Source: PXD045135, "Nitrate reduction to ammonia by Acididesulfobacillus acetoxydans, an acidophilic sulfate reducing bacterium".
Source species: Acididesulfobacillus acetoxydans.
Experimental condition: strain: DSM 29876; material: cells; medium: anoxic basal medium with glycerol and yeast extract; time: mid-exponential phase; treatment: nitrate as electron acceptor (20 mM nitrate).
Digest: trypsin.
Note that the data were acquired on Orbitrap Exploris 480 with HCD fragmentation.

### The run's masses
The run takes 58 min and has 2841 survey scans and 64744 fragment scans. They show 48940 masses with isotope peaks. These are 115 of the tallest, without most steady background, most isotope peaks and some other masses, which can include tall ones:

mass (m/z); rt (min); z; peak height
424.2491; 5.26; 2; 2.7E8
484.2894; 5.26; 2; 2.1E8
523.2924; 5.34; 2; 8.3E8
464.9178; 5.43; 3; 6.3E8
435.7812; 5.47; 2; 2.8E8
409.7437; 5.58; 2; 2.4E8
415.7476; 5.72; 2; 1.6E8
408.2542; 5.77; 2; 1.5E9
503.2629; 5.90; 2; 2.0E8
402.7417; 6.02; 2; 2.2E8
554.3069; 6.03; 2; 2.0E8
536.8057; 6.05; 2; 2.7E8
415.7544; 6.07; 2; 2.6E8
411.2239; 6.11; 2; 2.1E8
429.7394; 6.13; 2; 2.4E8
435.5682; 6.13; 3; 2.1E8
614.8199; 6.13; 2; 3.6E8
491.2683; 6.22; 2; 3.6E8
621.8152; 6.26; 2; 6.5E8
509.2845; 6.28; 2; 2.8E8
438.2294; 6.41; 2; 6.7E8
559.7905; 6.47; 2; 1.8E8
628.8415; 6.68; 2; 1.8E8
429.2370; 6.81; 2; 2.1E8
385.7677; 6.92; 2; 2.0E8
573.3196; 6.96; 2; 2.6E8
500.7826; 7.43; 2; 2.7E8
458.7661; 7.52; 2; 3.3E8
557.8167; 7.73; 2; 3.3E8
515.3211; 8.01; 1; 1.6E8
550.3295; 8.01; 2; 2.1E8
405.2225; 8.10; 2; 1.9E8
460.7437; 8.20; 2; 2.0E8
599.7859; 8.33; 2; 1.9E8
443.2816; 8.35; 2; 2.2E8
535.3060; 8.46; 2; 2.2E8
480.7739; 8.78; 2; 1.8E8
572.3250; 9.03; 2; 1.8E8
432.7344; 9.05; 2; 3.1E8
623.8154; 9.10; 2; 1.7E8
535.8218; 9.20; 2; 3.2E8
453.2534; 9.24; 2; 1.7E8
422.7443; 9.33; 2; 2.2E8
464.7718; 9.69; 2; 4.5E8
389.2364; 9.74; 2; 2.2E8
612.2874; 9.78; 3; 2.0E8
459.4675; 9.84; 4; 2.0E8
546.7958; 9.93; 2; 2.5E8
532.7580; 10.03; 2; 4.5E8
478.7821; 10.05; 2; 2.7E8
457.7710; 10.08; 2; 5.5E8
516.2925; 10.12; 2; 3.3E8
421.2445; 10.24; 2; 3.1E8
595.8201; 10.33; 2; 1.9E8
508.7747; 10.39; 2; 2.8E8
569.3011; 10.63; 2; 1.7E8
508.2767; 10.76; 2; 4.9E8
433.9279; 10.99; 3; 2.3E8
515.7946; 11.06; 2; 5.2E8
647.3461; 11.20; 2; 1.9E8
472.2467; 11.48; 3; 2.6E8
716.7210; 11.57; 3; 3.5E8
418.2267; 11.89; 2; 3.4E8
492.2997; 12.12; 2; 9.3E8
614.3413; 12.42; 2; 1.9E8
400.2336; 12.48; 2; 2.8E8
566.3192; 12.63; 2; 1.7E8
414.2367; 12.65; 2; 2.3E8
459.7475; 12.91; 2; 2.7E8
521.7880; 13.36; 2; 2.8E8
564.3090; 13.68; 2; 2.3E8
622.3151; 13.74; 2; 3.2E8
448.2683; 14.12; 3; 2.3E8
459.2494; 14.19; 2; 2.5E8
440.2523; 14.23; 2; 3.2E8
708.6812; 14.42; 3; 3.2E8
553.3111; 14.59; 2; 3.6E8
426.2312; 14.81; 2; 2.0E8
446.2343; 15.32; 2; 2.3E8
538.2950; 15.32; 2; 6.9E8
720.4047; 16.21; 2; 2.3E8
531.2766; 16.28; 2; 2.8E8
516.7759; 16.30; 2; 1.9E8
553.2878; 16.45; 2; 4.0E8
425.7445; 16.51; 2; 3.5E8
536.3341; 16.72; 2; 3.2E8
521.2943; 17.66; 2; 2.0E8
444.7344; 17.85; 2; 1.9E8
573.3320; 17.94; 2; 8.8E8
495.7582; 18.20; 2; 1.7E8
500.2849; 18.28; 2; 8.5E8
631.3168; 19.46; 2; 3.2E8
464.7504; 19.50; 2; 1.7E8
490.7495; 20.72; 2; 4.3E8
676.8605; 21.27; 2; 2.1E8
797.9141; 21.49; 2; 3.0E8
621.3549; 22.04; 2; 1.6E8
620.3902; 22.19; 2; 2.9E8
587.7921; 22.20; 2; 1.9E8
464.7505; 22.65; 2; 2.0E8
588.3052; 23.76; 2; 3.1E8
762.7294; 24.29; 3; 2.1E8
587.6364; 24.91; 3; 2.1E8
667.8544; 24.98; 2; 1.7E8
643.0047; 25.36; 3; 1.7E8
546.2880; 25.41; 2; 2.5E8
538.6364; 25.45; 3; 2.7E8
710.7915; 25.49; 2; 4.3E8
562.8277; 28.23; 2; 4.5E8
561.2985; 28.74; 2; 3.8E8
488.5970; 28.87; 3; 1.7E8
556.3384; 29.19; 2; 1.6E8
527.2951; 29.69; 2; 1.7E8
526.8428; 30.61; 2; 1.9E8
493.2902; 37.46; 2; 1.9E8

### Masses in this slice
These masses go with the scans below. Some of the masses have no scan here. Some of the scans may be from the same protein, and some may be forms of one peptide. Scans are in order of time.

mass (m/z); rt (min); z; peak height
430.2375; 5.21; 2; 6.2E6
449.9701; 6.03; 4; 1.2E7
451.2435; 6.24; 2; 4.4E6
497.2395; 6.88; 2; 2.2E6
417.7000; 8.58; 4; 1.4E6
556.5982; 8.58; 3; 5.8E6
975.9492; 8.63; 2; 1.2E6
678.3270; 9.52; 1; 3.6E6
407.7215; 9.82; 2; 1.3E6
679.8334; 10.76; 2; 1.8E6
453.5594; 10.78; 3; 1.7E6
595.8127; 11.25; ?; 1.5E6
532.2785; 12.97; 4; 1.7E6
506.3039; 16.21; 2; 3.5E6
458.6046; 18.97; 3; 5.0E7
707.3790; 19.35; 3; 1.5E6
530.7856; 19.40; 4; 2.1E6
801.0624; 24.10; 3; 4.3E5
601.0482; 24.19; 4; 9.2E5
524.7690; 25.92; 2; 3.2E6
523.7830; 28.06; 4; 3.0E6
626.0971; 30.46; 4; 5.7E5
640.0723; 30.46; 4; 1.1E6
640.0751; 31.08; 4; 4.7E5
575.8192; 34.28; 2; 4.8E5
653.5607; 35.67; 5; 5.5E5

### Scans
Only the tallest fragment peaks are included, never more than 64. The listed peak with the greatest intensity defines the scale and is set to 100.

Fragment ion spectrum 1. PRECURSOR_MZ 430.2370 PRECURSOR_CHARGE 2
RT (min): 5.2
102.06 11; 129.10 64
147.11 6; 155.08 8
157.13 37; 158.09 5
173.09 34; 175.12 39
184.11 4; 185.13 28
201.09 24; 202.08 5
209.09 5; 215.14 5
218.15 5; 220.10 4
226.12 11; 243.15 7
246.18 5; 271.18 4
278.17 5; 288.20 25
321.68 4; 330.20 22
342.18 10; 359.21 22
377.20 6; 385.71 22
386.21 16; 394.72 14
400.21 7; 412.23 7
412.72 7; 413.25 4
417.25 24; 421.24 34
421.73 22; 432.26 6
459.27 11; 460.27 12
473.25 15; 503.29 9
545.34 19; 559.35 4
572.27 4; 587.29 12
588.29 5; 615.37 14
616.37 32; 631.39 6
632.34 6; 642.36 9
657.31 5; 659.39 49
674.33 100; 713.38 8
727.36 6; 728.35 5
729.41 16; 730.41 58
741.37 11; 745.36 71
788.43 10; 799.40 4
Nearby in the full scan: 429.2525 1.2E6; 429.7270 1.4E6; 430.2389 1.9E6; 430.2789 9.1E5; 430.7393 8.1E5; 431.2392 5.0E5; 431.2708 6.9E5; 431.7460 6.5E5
Candidate: AENKEIR (almost certain)
Protein: succinate dehydrogenase (DEACI_2531, A0A8S0WZ93)
Peak identities: 175.12 = y1; 288.20 = y2; 417.25 = y3; 545.34 = y4; 659.39 = y5; 330.20 = y5++; 788.43 = y6; 394.72 = y6++; 201.09 = b2; 572.27 = b5; 158.09 = y1-NH3; 271.18 = y2-NH3; 642.36 = y5-NH3; 321.68 = y5-NH3++; 385.71 = y6-H2O++; 386.21 = y6-NH3++; 173.09 = a2; 421.73 = prec-NH3++; 102.06 = imm(E)

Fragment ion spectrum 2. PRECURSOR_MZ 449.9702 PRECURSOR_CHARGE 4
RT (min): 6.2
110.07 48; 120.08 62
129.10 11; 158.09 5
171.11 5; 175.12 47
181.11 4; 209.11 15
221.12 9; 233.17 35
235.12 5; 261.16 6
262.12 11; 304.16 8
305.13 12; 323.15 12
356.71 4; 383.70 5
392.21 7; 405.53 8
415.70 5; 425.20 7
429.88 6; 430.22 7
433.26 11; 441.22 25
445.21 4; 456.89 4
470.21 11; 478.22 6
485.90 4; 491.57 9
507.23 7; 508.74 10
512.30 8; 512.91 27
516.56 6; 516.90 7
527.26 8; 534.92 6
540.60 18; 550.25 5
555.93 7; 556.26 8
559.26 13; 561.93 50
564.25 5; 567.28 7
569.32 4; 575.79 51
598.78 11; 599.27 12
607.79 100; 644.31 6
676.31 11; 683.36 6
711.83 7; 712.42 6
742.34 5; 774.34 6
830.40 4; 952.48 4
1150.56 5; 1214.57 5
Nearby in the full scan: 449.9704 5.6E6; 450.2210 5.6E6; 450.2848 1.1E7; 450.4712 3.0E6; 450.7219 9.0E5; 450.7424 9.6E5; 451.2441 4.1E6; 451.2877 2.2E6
Candidate: LFNAHPTGEM(ox)NKHER (almost certain)
Protein: succinate dehydrogenase (DEACI_2531, A0A8S0WZ93)
Peak identities: 175.12 = y1; 304.16 = y2; 441.22 = y3; 221.12 = y3++; 569.32 = y4; 683.36 = y5; 830.40 = y6; 415.70 = y6++; 508.74 = y8++; 559.26 = y9++; 1214.57 = y10; 607.79 = y10++; 405.53 = y10+++; 676.31 = y11++; 711.83 = y12++; 512.91 = y13+++; 561.93 = y14+++; 261.16 = b2; 158.09 = y1-NH3; 383.70 = y6-CH4SO++; 527.26 = y9-CH4SO++; 550.25 = y9-H2O++; 1150.56 = y10-CH4SO; 575.79 = y10-CH4SO++; 598.78 = y10-H2O++; 599.27 = y10-NH3++; 644.31 = y11-CH4SO++; 233.17 = a2; 181.11 = int(AH-CO); 209.11 = int(AH); 235.12 = int(HP); 262.12 = int(FN); 323.15 = int(NAH); 470.21 = int(FNAH); 110.07 = imm(H); 120.08 = imm(F)

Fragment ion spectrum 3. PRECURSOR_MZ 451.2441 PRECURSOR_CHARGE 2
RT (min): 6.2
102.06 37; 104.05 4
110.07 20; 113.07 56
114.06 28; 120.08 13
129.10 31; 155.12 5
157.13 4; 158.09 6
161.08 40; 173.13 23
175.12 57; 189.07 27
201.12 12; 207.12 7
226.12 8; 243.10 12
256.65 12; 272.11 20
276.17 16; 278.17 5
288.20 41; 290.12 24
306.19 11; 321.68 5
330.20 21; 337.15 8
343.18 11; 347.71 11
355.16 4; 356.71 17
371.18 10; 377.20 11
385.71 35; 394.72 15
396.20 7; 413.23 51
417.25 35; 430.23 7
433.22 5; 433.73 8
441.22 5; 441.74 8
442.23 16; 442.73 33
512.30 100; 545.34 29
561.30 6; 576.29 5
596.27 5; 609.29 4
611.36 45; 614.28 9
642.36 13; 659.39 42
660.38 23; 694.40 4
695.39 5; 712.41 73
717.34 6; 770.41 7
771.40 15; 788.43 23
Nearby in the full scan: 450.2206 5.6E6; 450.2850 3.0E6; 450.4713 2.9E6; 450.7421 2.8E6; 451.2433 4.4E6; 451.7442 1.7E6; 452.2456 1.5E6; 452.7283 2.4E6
Against scan 1, the neutral mass is about 42.01 Da heavier. The peaks in common include scan 1's y1, y2, y3, y4, y5, y5++, y6 and y6++. Moved by the same mass: that scan's b2 to 243.10, b5 to 614.28.
Candidate: (ac)-AENKEIR (almost certain)
Protein: succinate dehydrogenase (DEACI_2531, A0A8S0WZ93)
Peak identities: 175.12 = y1; 288.20 = y2; 417.25 = y3; 545.34 = y4; 659.39 = y5; 330.20 = y5++; 788.43 = y6; 394.72 = y6++; 114.06 = b1; 243.10 = b2; 614.28 = b5; 158.09 = y1-NH3; 642.36 = y5-NH3; 321.68 = y5-NH3++; 771.40 = y6-NH3; 385.71 = y6-H2O++; 596.27 = b5-H2O; 442.23 = prec-H2O++; 442.73 = prec-NH3++; 102.06 = imm(E)
Likely also present: GMTVVHTR (2+), giving 189.07 = b2; 276.17 = y2; 290.12 = b3; 413.23 = y3; 512.30 = y4; 611.36 = y5; 712.41 = y6

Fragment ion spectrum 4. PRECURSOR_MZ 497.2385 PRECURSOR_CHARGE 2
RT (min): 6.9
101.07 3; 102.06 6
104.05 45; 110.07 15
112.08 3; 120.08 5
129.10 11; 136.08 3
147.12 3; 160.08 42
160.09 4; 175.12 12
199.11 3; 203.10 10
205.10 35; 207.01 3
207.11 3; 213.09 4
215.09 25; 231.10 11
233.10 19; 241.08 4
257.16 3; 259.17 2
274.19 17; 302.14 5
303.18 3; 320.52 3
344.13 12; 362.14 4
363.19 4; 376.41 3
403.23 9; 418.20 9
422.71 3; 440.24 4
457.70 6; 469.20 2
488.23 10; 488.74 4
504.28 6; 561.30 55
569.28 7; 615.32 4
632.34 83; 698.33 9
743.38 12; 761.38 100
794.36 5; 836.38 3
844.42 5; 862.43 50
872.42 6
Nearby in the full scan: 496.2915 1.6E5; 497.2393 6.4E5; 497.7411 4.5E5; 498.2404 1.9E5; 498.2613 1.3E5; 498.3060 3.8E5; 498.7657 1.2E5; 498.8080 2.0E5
Candidate: MTEAGTEVR (almost certain)
Protein: Aldehyde oxidase and xanthine dehydrogenase, a/b hammerhead domain protein (DEACI_0286, A0A8S0WR06)
Peak identities: 175.12 = y1; 274.19 = y2; 403.23 = y3; 504.28 = y4; 561.30 = y5; 632.34 = y6; 761.38 = y7; 862.43 = y8; 233.10 = b2; 362.14 = b3; 257.16 = y2-NH3; 615.32 = y6-NH3; 743.38 = y7-H2O; 844.42 = y8-H2O; 422.71 = y8-H2O++; 215.09 = b2-H2O; 344.13 = b3-H2O; 205.10 = a2; 488.23 = prec-H2O++; 203.10 = int(TE-CO); 213.09 = int(TE-H2O); 231.10 = int(TE); 302.14 = int(TEA); 102.06 = imm(E); 104.05 = imm(M)

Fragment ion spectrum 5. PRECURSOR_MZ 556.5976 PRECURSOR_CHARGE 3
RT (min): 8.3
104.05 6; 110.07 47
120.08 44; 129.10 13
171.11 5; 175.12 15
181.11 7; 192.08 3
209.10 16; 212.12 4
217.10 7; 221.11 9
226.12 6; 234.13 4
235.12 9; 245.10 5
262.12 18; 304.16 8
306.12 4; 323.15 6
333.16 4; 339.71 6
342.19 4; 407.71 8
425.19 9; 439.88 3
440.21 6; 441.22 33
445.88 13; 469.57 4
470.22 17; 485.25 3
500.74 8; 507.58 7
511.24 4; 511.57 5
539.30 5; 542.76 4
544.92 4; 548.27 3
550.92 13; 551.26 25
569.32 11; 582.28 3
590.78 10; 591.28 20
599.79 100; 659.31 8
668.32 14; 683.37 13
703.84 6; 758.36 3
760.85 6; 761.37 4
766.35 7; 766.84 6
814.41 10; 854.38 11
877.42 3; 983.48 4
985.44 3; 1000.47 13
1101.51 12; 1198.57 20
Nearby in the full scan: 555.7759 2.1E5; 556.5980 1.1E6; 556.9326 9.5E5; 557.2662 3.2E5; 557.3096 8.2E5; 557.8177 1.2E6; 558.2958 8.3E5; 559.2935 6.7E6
Against scan 2, this peptide measures about 129.08 Da lighter. Shared peaks include that scan's y1, y2, y3, y3++, y4 and y5.
Candidate: FNAHPTGEMNKHER (almost certain)
Protein: succinate dehydrogenase (DEACI_2531, A0A8S0WZ93)
Peak identities: 175.12 = y1; 304.16 = y2; 441.22 = y3; 221.11 = y3++; 569.32 = y4; 683.37 = y5; 342.19 = y5++; 814.41 = y6; 407.71 = y6++; 1000.47 = y8; 500.74 = y8++; 1101.51 = y9; 551.26 = y9++; 1198.57 = y10; 599.79 = y10++; 445.88 = y11+++; 703.84 = y12++; 760.85 = y13++; 507.58 = y13+++; 262.12 = b2; 333.16 = b3; 470.22 = b4; 668.32 = b6; 854.38 = b8; 590.78 = y10-H2O++; 591.28 = y10-NH3++; 659.31 = y11-H2O++; 245.10 = b2-NH3; 234.13 = a2; 550.92 = prec-NH3+++; 181.11 = int(AH-CO); 209.10 = int(AH); 235.12 = int(HP); 323.15 = int(NAH); 104.05 = imm(M); 110.07 = imm(H); 120.08 = imm(F)

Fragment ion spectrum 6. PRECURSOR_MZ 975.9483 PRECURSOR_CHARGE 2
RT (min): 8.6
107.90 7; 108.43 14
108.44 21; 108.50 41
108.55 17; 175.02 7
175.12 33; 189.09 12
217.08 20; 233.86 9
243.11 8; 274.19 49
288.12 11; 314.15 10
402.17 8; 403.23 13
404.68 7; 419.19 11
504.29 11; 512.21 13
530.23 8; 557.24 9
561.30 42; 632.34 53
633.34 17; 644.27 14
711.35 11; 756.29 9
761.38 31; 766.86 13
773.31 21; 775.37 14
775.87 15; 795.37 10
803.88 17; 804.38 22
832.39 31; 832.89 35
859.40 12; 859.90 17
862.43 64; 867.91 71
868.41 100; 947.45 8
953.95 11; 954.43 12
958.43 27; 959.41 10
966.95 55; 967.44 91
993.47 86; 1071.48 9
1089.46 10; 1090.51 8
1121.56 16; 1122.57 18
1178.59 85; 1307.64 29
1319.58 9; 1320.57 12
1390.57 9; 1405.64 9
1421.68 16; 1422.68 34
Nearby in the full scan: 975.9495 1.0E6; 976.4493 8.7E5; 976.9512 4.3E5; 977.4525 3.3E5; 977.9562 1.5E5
Relative to scan 4, this peptide measures about 957.42 Da heavier. Recurring here: that scan's y1, y2, y3, y5, y6, y7 and y8.
Candidate: SEAGGQNEGKMTEAGTEVR (almost certain)
Protein: Aldehyde oxidase and xanthine dehydrogenase, a/b hammerhead domain protein (DEACI_0286, A0A8S0WR06)
Peak identities: 175.12 = y1; 274.19 = y2; 403.23 = y3; 561.30 = y5; 632.34 = y6; 761.38 = y7; 862.43 = y8; 993.47 = y9; 1121.56 = y10; 1178.59 = y11; 1307.64 = y12; 1421.68 = y13; 711.35 = y13++; 775.37 = y14++; 803.88 = y15++; 832.39 = y16++; 867.91 = y17++; 217.08 = b2; 288.12 = b3; 402.17 = b5; 530.23 = b6; 644.27 = b7; 773.31 = b8; 958.43 = b10; 1089.46 = b11; 766.86 = y14-NH3++; 795.37 = y15-NH3++; 859.40 = y17-NH3++; 512.21 = b6-H2O; 756.29 = b8-NH3; 189.09 = a2; 966.95 = prec-H2O++; 967.44 = prec-NH3++; 314.15 = int(AGGQ); 775.87 = y14++ 13C; 804.38 = y15++ 13C; 832.89 = y16++ 13C; 859.90 = y17-NH3++ 13C; 868.41 = y17++ 13C; 1122.57 = y10 13C

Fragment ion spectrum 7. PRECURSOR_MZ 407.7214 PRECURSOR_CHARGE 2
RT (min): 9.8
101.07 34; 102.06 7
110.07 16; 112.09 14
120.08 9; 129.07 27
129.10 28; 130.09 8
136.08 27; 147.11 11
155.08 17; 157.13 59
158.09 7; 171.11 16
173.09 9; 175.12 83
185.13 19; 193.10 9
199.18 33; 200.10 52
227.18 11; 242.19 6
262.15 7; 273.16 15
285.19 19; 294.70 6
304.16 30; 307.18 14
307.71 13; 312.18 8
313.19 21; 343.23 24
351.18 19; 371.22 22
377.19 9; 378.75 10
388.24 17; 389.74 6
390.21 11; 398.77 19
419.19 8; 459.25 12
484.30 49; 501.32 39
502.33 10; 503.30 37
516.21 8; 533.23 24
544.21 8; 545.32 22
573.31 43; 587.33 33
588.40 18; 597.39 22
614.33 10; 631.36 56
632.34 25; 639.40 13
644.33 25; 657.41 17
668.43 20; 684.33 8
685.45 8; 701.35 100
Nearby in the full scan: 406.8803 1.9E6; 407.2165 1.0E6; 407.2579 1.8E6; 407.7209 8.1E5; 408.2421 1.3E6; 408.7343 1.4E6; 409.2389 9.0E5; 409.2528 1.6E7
Candidate: IGANFHR (highly likely)
Protein: Aldehyde oxidase and xanthine dehydrogenase, a/b hammerhead domain protein (DEACI_0286, A0A8S0WR06)
Peak identities: 175.12 = y1; 312.18 = y2; 459.25 = y3; 644.33 = y5; 701.35 = y6; 351.18 = y6++; 171.11 = b2; 158.09 = y1-NH3; 684.33 = y6-NH3; 110.07 = imm(H); 112.09 = imm(R-NH3); 120.08 = imm(F)

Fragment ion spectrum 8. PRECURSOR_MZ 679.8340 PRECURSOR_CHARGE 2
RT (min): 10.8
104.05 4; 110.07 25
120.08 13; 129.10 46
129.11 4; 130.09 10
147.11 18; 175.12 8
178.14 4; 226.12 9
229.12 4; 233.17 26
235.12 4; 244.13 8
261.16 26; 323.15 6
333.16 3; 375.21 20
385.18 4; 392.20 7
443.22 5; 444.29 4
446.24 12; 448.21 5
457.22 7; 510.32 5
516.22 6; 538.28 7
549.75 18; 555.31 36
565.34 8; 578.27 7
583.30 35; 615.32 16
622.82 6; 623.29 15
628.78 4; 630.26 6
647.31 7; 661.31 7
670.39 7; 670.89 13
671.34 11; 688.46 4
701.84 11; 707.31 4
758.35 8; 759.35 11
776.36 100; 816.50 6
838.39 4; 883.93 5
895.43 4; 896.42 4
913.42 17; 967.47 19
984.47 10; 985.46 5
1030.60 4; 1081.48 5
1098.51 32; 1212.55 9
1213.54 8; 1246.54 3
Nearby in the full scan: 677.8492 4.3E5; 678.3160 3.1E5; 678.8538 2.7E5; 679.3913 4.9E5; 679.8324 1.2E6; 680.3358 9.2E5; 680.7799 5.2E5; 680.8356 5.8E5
Against scan 2, the neutral mass is about 438.20 Da lighter. The peaks in common include that scan's b2. Moved by the same mass, divided by the ion's charge: scan 2's y6 to 392.20 (y3 here), y10 to 776.36 (y7 here), y11++ to 457.22 (y8++ here).
Candidate: LFNAHPTGEMNK (almost certain)
Protein: succinate dehydrogenase (DEACI_2531, A0A8S0WZ93)
Peak identities: 147.11 = y1; 392.20 = y3; 578.27 = y5; 776.36 = y7; 913.42 = y8; 457.22 = y8++; 984.47 = y9; 623.29 = y11++; 261.16 = b2; 375.21 = b3; 446.24 = b4; 583.30 = b5; 967.47 = b9; 1098.51 = b10; 549.75 = b10++; 1212.55 = b11; 129.10 = y1-H2O; 130.09 = y1-NH3; 244.13 = y2-NH3; 758.35 = y7-H2O; 759.35 = y7-NH3; 895.43 = y8-H2O; 448.21 = y8-H2O++; 1081.48 = b10-NH3; 233.17 = a2; 555.31 = a5; 235.12 = int(HP); 323.15 = int(NAH); 333.16 = int(FNA); 385.18 = int(PTGE); 516.22 = int(PTGEM); 630.26 = int(PTGEMN); 104.05 = imm(M); 110.07 = imm(H); 120.08 = imm(F)

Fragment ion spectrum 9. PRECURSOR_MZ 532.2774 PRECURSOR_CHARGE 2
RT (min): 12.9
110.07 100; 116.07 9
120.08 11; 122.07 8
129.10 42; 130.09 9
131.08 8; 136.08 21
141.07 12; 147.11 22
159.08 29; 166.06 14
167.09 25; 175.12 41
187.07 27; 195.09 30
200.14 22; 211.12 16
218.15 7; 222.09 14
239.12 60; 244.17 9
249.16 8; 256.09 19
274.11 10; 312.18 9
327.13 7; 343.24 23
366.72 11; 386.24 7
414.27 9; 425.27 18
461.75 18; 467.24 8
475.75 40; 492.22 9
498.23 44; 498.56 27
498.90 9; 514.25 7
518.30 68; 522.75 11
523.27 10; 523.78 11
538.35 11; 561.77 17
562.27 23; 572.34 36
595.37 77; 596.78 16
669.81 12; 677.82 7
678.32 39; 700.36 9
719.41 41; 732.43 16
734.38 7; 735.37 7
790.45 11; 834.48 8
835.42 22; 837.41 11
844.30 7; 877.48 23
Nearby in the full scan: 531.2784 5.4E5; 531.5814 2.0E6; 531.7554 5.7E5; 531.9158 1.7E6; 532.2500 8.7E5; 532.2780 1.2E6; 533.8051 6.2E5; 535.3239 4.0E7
Candidate: GESAFGTAPVK (almost certain)
Protein: Aldehyde oxidase and xanthine dehydrogenase, a/b hammerhead domain protein (DEACI_0286, A0A8S0WR06)
Peak identities: 147.11 = y1; 343.24 = y3; 414.27 = y4; 572.34 = y6; 719.41 = y7; 790.45 = y8; 877.48 = y9; 187.07 = b2; 274.11 = b3; 129.10 = y1-H2O; 130.09 = y1-NH3; 249.16 = y5-H2O++; 256.09 = b3-H2O; 327.13 = b4-H2O; 159.08 = a2; 120.08 = imm(F)

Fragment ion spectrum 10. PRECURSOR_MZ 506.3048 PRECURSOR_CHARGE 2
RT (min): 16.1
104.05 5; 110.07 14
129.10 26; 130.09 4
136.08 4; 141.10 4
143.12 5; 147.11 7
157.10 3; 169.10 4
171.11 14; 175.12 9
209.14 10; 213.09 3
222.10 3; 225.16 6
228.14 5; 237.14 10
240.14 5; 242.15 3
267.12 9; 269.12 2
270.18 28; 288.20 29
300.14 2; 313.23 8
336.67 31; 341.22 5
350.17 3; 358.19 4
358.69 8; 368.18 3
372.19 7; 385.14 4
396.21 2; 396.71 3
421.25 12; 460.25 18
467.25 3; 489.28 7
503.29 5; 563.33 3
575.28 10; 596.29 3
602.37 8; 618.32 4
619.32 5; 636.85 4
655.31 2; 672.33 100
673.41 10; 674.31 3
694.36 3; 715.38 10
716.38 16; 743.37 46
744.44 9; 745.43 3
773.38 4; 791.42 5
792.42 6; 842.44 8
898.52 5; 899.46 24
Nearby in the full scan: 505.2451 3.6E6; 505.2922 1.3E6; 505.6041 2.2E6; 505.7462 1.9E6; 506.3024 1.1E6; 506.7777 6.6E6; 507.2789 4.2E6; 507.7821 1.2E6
Candidate: IGPAAISQVR (highly likely)
Protein: succinate dehydrogenase (DEACI_2531, A0A8S0WZ93)
Peak identities: 175.12 = y1; 489.28 = y4; 602.37 = y5; 673.41 = y6; 744.44 = y7; 421.25 = y8++; 898.52 = y9; 171.11 = b2; 143.12 = a2

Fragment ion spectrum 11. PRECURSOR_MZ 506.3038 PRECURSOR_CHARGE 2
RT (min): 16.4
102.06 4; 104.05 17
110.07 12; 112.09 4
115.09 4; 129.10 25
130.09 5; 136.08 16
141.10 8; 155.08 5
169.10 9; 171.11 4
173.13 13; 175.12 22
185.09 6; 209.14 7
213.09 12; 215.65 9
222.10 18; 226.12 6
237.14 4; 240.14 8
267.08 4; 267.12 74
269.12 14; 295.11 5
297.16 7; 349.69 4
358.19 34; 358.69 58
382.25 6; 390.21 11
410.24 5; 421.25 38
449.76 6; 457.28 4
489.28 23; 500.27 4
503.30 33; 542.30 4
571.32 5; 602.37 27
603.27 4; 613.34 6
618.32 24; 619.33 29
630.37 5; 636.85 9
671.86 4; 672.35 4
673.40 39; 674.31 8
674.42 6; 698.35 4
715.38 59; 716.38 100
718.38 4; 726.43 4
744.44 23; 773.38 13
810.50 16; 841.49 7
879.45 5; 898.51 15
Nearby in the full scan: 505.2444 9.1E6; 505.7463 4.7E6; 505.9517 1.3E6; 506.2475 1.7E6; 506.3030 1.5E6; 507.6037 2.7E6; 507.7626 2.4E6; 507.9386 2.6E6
Same precursor as scan 10 and at about the same time. Recurring here: that scan's b2, y1, y4, y5, y6, y7, y8++ and y9.
Candidate: IGPAAISQVR (almost certain)
Protein: succinate dehydrogenase (DEACI_2531, A0A8S0WZ93)
Peak identities: 175.12 = y1; 489.28 = y4; 602.37 = y5; 673.40 = y6; 744.44 = y7; 841.49 = y8; 421.25 = y8++; 898.51 = y9; 449.76 = y9++; 171.11 = b2; 410.24 = b5; 726.43 = y7-H2O; 382.25 = a5; 226.12 = int(GPA); 240.14 = int(PAA); 297.16 = int(GPAA); 112.09 = imm(R-NH3)

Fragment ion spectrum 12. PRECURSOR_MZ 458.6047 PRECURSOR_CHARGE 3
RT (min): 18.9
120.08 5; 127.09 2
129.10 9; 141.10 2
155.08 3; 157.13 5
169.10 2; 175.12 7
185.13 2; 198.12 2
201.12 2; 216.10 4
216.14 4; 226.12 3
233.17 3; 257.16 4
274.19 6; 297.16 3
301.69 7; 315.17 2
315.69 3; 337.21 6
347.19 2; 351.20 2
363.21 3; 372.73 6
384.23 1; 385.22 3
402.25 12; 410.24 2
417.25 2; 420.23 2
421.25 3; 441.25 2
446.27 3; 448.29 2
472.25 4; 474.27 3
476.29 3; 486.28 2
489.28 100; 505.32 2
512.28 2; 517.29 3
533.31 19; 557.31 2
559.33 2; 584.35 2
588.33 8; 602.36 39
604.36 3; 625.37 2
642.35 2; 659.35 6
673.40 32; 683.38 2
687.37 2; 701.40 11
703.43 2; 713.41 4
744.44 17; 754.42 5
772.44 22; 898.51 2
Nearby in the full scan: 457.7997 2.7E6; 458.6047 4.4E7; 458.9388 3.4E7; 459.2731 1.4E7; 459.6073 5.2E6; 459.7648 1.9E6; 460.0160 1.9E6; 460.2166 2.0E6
Relative to scan 10, the neutral mass is about 362.20 Da heavier. Shared peaks include scan 10's y1, y4, y5, y6, y7, y8++ and y9. Shifted by that mass: scan 10's b2 to 533.31 (b5 here).
Candidate: SKFIGPAAISQVR (almost certain)
Protein: succinate dehydrogenase (DEACI_2531, A0A8S0WZ93)
Peak identities: 175.12 = y1; 274.19 = y2; 402.25 = y3; 489.28 = y4; 602.36 = y5; 301.69 = y5++; 673.40 = y6; 337.21 = y6++; 744.44 = y7; 372.73 = y7++; 421.25 = y8++; 898.51 = y9; 216.14 = b2; 363.21 = b3; 476.29 = b4; 533.31 = b5; 315.69 = b6++; 701.40 = b7; 351.20 = b7++; 772.44 = b8; 257.16 = y2-NH3; 385.22 = y3-NH3; 472.25 = y4-NH3; 441.25 = y9-NH3++; 198.12 = b2-H2O; 683.38 = b7-H2O; 754.42 = b8-H2O; 448.29 = a4; 505.32 = a5; 127.09 = int(GP-CO); 141.10 = int(PA-CO); 155.08 = int(GP); 157.13 = int(AI-CO); 169.10 = int(PA); 185.13 = int(AI); 201.12 = int(IS); 216.10 = int(SQ); 226.12 = int(GPA); 297.16 = int(GPAA); 315.17 = int(SQV); 120.08 = imm(F)

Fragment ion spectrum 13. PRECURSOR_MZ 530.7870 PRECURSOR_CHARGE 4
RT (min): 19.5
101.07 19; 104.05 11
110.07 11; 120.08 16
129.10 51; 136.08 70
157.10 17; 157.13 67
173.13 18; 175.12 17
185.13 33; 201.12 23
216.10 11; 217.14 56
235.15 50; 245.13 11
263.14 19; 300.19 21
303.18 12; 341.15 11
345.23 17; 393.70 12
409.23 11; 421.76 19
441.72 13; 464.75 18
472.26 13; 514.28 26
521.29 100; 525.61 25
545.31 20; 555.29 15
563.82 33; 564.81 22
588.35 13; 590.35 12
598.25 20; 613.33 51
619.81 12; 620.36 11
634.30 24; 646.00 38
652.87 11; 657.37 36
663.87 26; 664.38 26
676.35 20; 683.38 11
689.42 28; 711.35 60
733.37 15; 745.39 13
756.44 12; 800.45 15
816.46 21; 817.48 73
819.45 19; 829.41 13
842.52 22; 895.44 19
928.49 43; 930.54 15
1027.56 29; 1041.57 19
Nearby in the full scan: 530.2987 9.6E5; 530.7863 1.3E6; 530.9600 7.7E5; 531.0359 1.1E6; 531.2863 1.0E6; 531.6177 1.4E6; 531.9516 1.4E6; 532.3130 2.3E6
Candidate: ALLDRNPDPSPQDIKDGIR (almost certain)
Protein: Aldehyde oxidase and xanthine dehydrogenase, a/b hammerhead domain protein (DEACI_0286, A0A8S0WR06)
Peak identities: 175.12 = y1; 345.23 = y3; 588.35 = y5; 816.46 = y7; 1041.57 = y9; 521.29 = y9++; 564.81 = y10++; 613.33 = y11++; 646.00 = y17+++; 185.13 = b2; 683.38 = b6; 157.13 = a2; 341.15 = int(PQD); 101.07 = imm(Q)
Likely also present: VYSIVVGDVPKEQR (3+), giving 263.14 = b2; 303.18 = y2; 657.37 = y5; 756.44 = y6; 928.49 = y8; 1027.56 = y9

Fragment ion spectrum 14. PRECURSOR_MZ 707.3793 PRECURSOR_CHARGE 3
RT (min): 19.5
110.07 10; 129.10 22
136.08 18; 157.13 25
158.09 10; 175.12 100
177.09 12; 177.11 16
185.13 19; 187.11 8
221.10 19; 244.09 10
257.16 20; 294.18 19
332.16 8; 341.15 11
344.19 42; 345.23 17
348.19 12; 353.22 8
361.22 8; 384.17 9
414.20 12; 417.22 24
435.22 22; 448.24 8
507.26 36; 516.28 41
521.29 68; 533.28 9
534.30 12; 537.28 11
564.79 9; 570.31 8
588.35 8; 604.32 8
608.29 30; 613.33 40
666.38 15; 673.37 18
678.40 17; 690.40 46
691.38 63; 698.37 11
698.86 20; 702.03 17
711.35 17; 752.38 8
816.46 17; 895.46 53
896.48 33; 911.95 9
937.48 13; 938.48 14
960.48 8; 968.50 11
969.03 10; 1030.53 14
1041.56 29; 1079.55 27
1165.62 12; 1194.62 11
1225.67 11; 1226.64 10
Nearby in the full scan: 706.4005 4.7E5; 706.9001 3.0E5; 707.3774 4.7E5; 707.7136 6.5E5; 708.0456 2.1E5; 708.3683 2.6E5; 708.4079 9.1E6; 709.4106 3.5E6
Same neutral mass as scan 13, at another charge and at about the same time. Shared peaks include scan 13's b2, y1, y3, y5, y7, y9, y9++ and y11++.
Candidate: ALLDRNPDPSPQDIKDGIR (almost certain)
Protein: Aldehyde oxidase and xanthine dehydrogenase, a/b hammerhead domain protein (DEACI_0286, A0A8S0WR06)
Peak identities: 175.12 = y1; 345.23 = y3; 588.35 = y5; 816.46 = y7; 1041.56 = y9; 521.29 = y9++; 1225.67 = y11; 613.33 = y11++; 911.95 = y16++; 968.50 = y17++; 185.13 = b2; 895.46 = b8; 448.24 = b8++; 1079.55 = b10; 158.09 = y1-NH3; 157.13 = a2; 341.15 = int(PQD)

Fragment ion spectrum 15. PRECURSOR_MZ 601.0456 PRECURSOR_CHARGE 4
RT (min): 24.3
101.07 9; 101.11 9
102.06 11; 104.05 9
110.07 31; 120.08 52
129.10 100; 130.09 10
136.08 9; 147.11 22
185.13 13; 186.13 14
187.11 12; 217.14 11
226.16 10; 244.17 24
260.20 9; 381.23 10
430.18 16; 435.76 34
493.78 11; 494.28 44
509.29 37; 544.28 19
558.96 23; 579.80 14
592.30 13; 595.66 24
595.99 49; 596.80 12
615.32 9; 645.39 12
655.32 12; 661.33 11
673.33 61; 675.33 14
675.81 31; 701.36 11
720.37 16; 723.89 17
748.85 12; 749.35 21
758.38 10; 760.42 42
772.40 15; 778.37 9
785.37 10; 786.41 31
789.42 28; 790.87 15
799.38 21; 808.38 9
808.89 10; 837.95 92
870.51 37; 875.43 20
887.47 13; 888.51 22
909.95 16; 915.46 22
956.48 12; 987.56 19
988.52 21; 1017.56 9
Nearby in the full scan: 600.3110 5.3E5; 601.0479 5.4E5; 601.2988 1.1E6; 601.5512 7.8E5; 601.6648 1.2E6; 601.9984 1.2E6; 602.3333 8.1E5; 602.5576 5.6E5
Candidate: QDGPGKPSRWEEFTIEYHPK (highly likely)
Protein: succinate dehydrogenase (DEACI_2531, A0A8S0WZ93)
Peak identities: 147.11 = y1; 244.17 = y2; 381.23 = y3; 544.28 = y4; 673.33 = y5; 786.41 = y6; 887.47 = y7; 909.95 = y14++; 758.38 = y19+++; 808.38 = b14++; 129.10 = y1-H2O; 130.09 = y1-NH3; 226.16 = y2-H2O; 655.32 = y5-H2O; 808.89 = y12-H2O++; 749.35 = b8-H2O; 675.81 = b12-NH3++; 748.85 = b13-H2O++; 799.38 = b14-H2O++; 101.07 = a1; 596.80 = prec-NH3++++; 430.18 = int(EYH); 785.37 = int(PSRWEE); 101.11 = imm(K); 102.06 = imm(E); 110.07 = imm(H); 120.08 = imm(F); 136.08 = imm(Y)

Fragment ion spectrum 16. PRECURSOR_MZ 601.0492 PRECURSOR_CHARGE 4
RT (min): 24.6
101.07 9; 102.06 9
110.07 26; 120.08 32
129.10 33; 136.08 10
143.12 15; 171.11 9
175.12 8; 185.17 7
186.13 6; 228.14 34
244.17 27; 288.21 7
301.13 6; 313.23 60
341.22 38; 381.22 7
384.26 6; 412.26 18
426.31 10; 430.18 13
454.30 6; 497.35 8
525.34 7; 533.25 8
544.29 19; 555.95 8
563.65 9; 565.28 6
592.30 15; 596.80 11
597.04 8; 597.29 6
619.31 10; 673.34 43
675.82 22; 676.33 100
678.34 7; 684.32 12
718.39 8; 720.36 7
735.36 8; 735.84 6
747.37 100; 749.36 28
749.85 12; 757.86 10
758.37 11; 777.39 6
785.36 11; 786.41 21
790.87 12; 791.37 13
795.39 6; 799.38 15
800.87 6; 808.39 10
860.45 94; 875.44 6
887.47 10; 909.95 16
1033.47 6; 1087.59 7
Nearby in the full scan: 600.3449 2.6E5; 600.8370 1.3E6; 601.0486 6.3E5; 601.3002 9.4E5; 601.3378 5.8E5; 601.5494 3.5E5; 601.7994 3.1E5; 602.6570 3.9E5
Same precursor as scan 15 and at about the same time. Shared peaks include that scan's y2, y3, y4, y5, y6, y7, y14++ and y19+++.
Candidate: QDGPGKPSRWEEFTIEYHPK (highly likely)
Protein: succinate dehydrogenase (DEACI_2531, A0A8S0WZ93)
Peak identities: 244.17 = y2; 381.22 = y3; 544.29 = y4; 673.34 = y5; 786.41 = y6; 887.47 = y7; 909.95 = y14++; 758.37 = y19+++; 684.32 = b12++; 757.86 = b13++; 808.39 = b14++; 129.10 = y1-H2O; 565.28 = b6-H2O; 749.36 = b8-H2O; 675.82 = b12-NH3++; 799.38 = b14-H2O++; 101.07 = a1; 596.80 = prec-NH3++++; 430.18 = int(EYH); 785.36 = int(PSRWEE); 102.06 = imm(E); 110.07 = imm(H); 120.08 = imm(F); 136.08 = imm(Y); 597.04 = prec-NH3++++ 13C; 597.29 = prec-NH3++++ 13C2
Likely also present: LGGILAGSDELR (2+), giving 171.11 = b2; 175.12 = y1; 228.14 = b3; 288.21 = y2; 341.22 = b4; 454.30 = b5; 525.34 = b6; 619.31 = y5; 676.33 = y6; 747.37 = y7; 860.45 = y8; 1087.59 = y11

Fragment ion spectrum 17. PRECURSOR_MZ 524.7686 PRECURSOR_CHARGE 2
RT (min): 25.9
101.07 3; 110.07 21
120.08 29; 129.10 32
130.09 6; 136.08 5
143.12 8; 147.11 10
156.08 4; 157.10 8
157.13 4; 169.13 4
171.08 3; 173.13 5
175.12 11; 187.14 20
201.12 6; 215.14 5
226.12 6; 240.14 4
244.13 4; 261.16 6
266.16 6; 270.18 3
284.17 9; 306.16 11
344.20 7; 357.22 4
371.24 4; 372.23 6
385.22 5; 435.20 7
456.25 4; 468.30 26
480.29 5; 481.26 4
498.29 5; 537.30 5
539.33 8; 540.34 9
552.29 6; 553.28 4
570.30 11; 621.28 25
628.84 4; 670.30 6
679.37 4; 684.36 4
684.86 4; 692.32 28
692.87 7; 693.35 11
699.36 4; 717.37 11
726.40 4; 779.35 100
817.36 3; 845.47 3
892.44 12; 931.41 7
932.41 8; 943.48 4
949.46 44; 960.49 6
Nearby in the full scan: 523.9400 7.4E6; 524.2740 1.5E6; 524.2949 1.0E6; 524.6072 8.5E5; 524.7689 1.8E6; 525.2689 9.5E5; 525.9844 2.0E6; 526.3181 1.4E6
Candidate: VGISAWEMR (almost certain)
Protein: Aldehyde oxidase and xanthine dehydrogenase, a/b hammerhead domain protein (DEACI_0286, A0A8S0WR06)
Peak identities: 175.12 = y1; 306.16 = y2; 435.20 = y3; 621.28 = y4; 692.32 = y5; 779.35 = y6; 892.44 = y7; 949.46 = y8; 157.10 = b2; 270.18 = b3; 357.22 = b4; 129.10 = a2; 173.13 = int(IS-CO); 201.12 = int(IS)

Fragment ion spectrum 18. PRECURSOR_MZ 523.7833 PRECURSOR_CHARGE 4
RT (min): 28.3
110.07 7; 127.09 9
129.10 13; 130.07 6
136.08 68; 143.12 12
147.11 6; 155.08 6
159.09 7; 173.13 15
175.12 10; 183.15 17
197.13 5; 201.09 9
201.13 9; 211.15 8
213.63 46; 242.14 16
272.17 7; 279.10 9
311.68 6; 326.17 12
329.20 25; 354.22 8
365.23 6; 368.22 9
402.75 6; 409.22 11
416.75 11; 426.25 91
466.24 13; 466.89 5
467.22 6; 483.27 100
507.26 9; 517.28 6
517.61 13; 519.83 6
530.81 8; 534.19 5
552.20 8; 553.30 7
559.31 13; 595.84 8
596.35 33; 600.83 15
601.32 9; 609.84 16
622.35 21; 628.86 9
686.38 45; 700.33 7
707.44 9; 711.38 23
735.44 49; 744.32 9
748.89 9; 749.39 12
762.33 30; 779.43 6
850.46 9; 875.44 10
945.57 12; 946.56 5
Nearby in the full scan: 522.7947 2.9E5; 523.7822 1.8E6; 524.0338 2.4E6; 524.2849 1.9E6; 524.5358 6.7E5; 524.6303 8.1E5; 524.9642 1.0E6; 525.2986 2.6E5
Candidate: KVHAWIPIDGTYDLGPGPR (almost certain)
Protein: succinate dehydrogenase (DEACI_2531, A0A8S0WZ93)
Peak identities: 175.12 = y1; 272.17 = y2; 329.20 = y3; 426.25 = y4; 213.63 = y4++; 483.27 = y5; 242.14 = y5++; 596.35 = y6; 711.38 = y7; 365.23 = b3; 622.35 = b5; 311.68 = b5++; 735.44 = b6; 368.22 = b6++; 416.75 = b7++; 945.57 = b8; 559.31 = b10++; 609.84 = b11++; 748.89 = b13++; 409.22 = y4-NH3; 466.24 = y5-NH3; 211.15 = b2-NH3; 600.83 = b11-H2O++; 601.32 = b11-NH3++; 707.44 = a6; 127.09 = int(GP-CO); 155.08 = int(GP); 279.10 = int(YD); 326.17 = int(PID); 110.07 = imm(H); 136.08 = imm(Y); 159.09 = imm(W); 749.39 = b13++ 13C

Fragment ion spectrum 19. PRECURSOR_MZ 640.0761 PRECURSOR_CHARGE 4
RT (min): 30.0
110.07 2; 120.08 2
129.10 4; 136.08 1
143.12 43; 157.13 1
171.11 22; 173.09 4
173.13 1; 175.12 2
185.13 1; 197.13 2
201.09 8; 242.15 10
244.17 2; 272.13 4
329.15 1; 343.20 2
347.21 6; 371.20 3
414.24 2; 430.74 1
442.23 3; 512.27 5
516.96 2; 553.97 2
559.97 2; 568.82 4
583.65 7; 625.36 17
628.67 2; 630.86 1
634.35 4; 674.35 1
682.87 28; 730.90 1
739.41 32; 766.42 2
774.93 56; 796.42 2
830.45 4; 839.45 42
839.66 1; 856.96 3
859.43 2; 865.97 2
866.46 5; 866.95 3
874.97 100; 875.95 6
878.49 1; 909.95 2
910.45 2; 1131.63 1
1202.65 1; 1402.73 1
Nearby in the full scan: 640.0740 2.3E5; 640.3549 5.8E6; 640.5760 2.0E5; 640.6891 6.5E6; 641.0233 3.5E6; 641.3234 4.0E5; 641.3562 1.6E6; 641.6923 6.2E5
Candidate: RQDGPGKPSRWEEFTIEYHPK (about even)
Protein: succinate dehydrogenase (DEACI_2531, A0A8S0WZ93), if the peptide is right
Peak identities: 244.17 = y2; 909.95 = y14++; 129.10 = y1-H2O; 110.07 = imm(H); 120.08 = imm(F); 136.08 = imm(Y); 910.45 = y14++ 13C

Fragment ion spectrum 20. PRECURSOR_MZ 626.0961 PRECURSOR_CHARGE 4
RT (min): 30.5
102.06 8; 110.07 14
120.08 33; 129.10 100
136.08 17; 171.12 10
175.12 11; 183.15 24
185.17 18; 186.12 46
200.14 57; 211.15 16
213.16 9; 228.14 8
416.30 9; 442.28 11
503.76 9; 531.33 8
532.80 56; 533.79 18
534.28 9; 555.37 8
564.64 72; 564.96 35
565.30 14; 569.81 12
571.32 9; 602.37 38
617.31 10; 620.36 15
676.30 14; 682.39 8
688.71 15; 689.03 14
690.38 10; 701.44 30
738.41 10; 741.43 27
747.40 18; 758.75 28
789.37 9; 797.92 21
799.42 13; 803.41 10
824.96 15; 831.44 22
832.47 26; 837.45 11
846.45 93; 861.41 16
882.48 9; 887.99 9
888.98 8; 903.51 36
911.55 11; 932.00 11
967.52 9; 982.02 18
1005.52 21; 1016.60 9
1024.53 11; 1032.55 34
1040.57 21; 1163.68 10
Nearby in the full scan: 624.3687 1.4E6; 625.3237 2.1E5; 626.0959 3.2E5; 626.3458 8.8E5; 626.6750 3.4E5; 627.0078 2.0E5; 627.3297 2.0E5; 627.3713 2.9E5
Candidate: NIPLTTSIADLNRETNKFALNR (highly likely)
Protein: succinate dehydrogenase (DEACI_2531, A0A8S0WZ93)
Peak identities: 175.12 = y1; 620.36 = y5; 738.41 = y12++; 831.44 = y14++; 887.99 = y15++; 982.02 = y17++; 1032.55 = y18++; 688.71 = y18+++; 758.75 = y20+++; 228.14 = b2; 200.14 = a2; 102.06 = imm(E); 120.08 = imm(F)
Likely also present: GKPTNSEFIAMVADKLR (3+), giving 186.12 = b2; 602.37 = y5; 701.44 = y6; 861.41 = b8; 1016.60 = y9

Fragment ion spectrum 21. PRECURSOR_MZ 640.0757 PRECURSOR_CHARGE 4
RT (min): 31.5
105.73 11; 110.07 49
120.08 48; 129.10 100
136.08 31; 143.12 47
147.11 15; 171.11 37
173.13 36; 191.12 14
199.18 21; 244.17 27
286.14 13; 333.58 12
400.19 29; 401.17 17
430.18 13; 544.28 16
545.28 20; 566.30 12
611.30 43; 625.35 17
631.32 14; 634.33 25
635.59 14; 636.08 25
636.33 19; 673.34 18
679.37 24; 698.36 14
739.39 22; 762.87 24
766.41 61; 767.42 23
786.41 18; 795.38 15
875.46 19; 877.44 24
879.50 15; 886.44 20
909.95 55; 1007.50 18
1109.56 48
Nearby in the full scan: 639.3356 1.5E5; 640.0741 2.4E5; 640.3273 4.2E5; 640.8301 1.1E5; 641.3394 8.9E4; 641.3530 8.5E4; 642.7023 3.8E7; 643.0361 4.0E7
Against scan 16, this peptide measures about 156.11 Da heavier. The peaks in common include scan 16's y2, y4, y5, y6 and y14++. Shifted by that mass, divided by the ion's charge: scan 16's b14++ to 886.44 (b15++ here).
Candidate: RQDGPGKPSRWEEFTIEYHPK (highly likely)
Protein: succinate dehydrogenase (DEACI_2531, A0A8S0WZ93)
Peak identities: 147.11 = y1; 244.17 = y2; 191.12 = y3++; 544.28 = y4; 673.34 = y5; 786.41 = y6; 909.95 = y14++; 400.19 = b3; 611.30 = b6; 739.39 = b7; 886.44 = b15++; 1007.50 = b17++; 129.10 = y1-H2O; 877.44 = b15-H2O++; 430.18 = int(EYH); 110.07 = imm(H); 120.08 = imm(F); 136.08 = imm(Y)

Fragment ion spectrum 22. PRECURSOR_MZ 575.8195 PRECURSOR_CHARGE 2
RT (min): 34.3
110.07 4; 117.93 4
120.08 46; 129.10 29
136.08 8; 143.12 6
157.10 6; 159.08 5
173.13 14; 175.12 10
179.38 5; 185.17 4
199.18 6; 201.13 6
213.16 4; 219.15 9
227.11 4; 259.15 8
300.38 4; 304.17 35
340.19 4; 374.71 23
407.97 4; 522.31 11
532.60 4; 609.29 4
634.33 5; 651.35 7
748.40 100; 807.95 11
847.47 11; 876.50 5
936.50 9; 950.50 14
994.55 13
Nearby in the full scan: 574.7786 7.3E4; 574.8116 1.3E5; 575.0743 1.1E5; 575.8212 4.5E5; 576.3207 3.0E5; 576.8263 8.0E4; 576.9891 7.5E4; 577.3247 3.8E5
Candidate: GVFVPELFSR (almost certain)
Protein: Magnesium chelatase/cobaltochelatase (DEACI_4052, A0A8S0WA82)
Peak identities: 175.12 = y1; 522.31 = y4; 651.35 = y5; 748.40 = y6; 374.71 = y6++; 847.47 = y7; 994.55 = y8; 157.10 = b2; 304.17 = b3; 634.33 = y5-NH3; 129.10 = a2; 340.19 = int(PEL); 120.08 = imm(F)

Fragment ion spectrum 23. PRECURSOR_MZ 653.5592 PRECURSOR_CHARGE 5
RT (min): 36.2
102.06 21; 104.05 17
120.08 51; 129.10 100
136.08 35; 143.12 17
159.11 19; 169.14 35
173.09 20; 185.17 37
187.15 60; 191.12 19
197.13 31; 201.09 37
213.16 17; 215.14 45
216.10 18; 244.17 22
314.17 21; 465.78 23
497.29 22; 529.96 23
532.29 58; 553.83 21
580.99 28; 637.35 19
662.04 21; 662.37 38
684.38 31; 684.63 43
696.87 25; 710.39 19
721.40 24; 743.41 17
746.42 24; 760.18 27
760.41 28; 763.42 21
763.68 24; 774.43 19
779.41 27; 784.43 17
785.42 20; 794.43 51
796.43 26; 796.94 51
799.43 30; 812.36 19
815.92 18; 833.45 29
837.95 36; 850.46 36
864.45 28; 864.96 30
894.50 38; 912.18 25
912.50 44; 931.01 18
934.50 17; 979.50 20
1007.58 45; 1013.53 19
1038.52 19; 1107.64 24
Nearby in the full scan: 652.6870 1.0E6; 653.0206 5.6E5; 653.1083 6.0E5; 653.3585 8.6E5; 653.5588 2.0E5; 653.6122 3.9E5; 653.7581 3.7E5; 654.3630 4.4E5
Candidate: LIKFEYDELEPVLSPAEALREGAAQIHPK (highly likely)
Protein: Aldehyde oxidase and xanthine dehydrogenase, a/b hammerhead domain protein (DEACI_0286, A0A8S0WR06)
Peak identities: 244.17 = y2; 191.12 = y3++; 710.39 = y13++; 529.96 = y15+++; 837.95 = y16++; 894.50 = y17++; 662.04 = y19+++; 794.43 = b6; 1038.52 = b8; 129.10 = y1-H2O; 637.35 = y12-NH3++; 785.42 = y15-H2O++; 169.14 = b3-H2O++; 314.17 = int(EAL); 102.06 = imm(E); 120.08 = imm(F); 136.08 = imm(Y); 662.37 = y19+++ 13C

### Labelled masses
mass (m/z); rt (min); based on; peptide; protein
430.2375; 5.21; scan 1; AENKEIR; succinate dehydrogenase (A0A8S0WZ93)
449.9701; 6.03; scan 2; LFNAHPTGEM(ox)NKHER; succinate dehydrogenase (A0A8S0WZ93)
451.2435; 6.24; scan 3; (ac)-AENKEIR; succinate dehydrogenase (A0A8S0WZ93)
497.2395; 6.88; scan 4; MTEAGTEVR; Aldehyde oxidase and xanthine dehydrogenase, a/b hammerhead domain protein (A0A8S0WR06)
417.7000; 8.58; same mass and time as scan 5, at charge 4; FNAHPTGEMNKHER; succinate dehydrogenase (A0A8S0WZ93)
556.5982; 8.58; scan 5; FNAHPTGEMNKHER; succinate dehydrogenase (A0A8S0WZ93)
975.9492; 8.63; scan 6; SEAGGQNEGKMTEAGTEVR; Aldehyde oxidase and xanthine dehydrogenase, a/b hammerhead domain protein (A0A8S0WR06)
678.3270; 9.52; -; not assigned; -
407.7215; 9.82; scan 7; IGANFHR; Aldehyde oxidase and xanthine dehydrogenase, a/b hammerhead domain protein (A0A8S0WR06)
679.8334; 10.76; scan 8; LFNAHPTGEMNK; succinate dehydrogenase (A0A8S0WZ93)
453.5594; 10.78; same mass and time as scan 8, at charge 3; LFNAHPTGEMNK; succinate dehydrogenase (A0A8S0WZ93)
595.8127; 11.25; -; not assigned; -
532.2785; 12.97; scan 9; GESAFGTAPVK; Aldehyde oxidase and xanthine dehydrogenase, a/b hammerhead domain protein (A0A8S0WR06)
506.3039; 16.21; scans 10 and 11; IGPAAISQVR; succinate dehydrogenase (A0A8S0WZ93)
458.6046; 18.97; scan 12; SKFIGPAAISQVR; succinate dehydrogenase (A0A8S0WZ93)
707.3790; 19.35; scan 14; ALLDRNPDPSPQDIKDGIR; Aldehyde oxidase and xanthine dehydrogenase, a/b hammerhead domain protein (A0A8S0WR06)
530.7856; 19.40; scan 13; ALLDRNPDPSPQDIKDGIR; Aldehyde oxidase and xanthine dehydrogenase, a/b hammerhead domain protein (A0A8S0WR06)
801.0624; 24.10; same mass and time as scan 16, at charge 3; QDGPGKPSRWEEFTIEYHPK; succinate dehydrogenase (A0A8S0WZ93)
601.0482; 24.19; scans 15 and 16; QDGPGKPSRWEEFTIEYHPK; succinate dehydrogenase (A0A8S0WZ93)
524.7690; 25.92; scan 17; VGISAWEMR; Aldehyde oxidase and xanthine dehydrogenase, a/b hammerhead domain protein (A0A8S0WR06)
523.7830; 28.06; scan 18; KVHAWIPIDGTYDLGPGPR; succinate dehydrogenase (A0A8S0WZ93)
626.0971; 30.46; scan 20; NIPLTTSIADLNRETNKFALNR; succinate dehydrogenase (A0A8S0WZ93)
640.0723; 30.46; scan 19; RQDGPGKPSRWEEFTIEYHPK (uncertain); succinate dehydrogenase (A0A8S0WZ93), if the peptide is right
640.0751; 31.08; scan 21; RQDGPGKPSRWEEFTIEYHPK; succinate dehydrogenase (A0A8S0WZ93)
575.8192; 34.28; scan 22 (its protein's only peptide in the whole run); GVFVPELFSR; Magnesium chelatase/cobaltochelatase (A0A8S0WA82) (rests on one peptide)
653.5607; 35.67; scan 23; LIKFEYDELEPVLSPAEALREGAAQIHPK; Aldehyde oxidase and xanthine dehydrogenase, a/b hammerhead domain protein (A0A8S0WR06)

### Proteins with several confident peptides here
- Scans 1, 2, 3, 5, 8, 10, 11, 12, 15, 16, 18, 20 and 21: 10 peptides of succinate dehydrogenase (DEACI_2531, A0A8S0WZ93). These scans cover residues 2-8, 13-33, 122-140, 172-199 and 225-246 of its 250 residues. Scan 19 may belong here too.
- Scans 4, 6, 7, 9, 13, 14, 17 and 23: 7 peptides of Aldehyde oxidase and xanthine dehydrogenase, a/b hammerhead domain protein (DEACI_0286, A0A8S0WR06). These scans cover residues 106-124, 149-159, 162-168, 275-303, 529-537 and 853-871 of its 882 residues.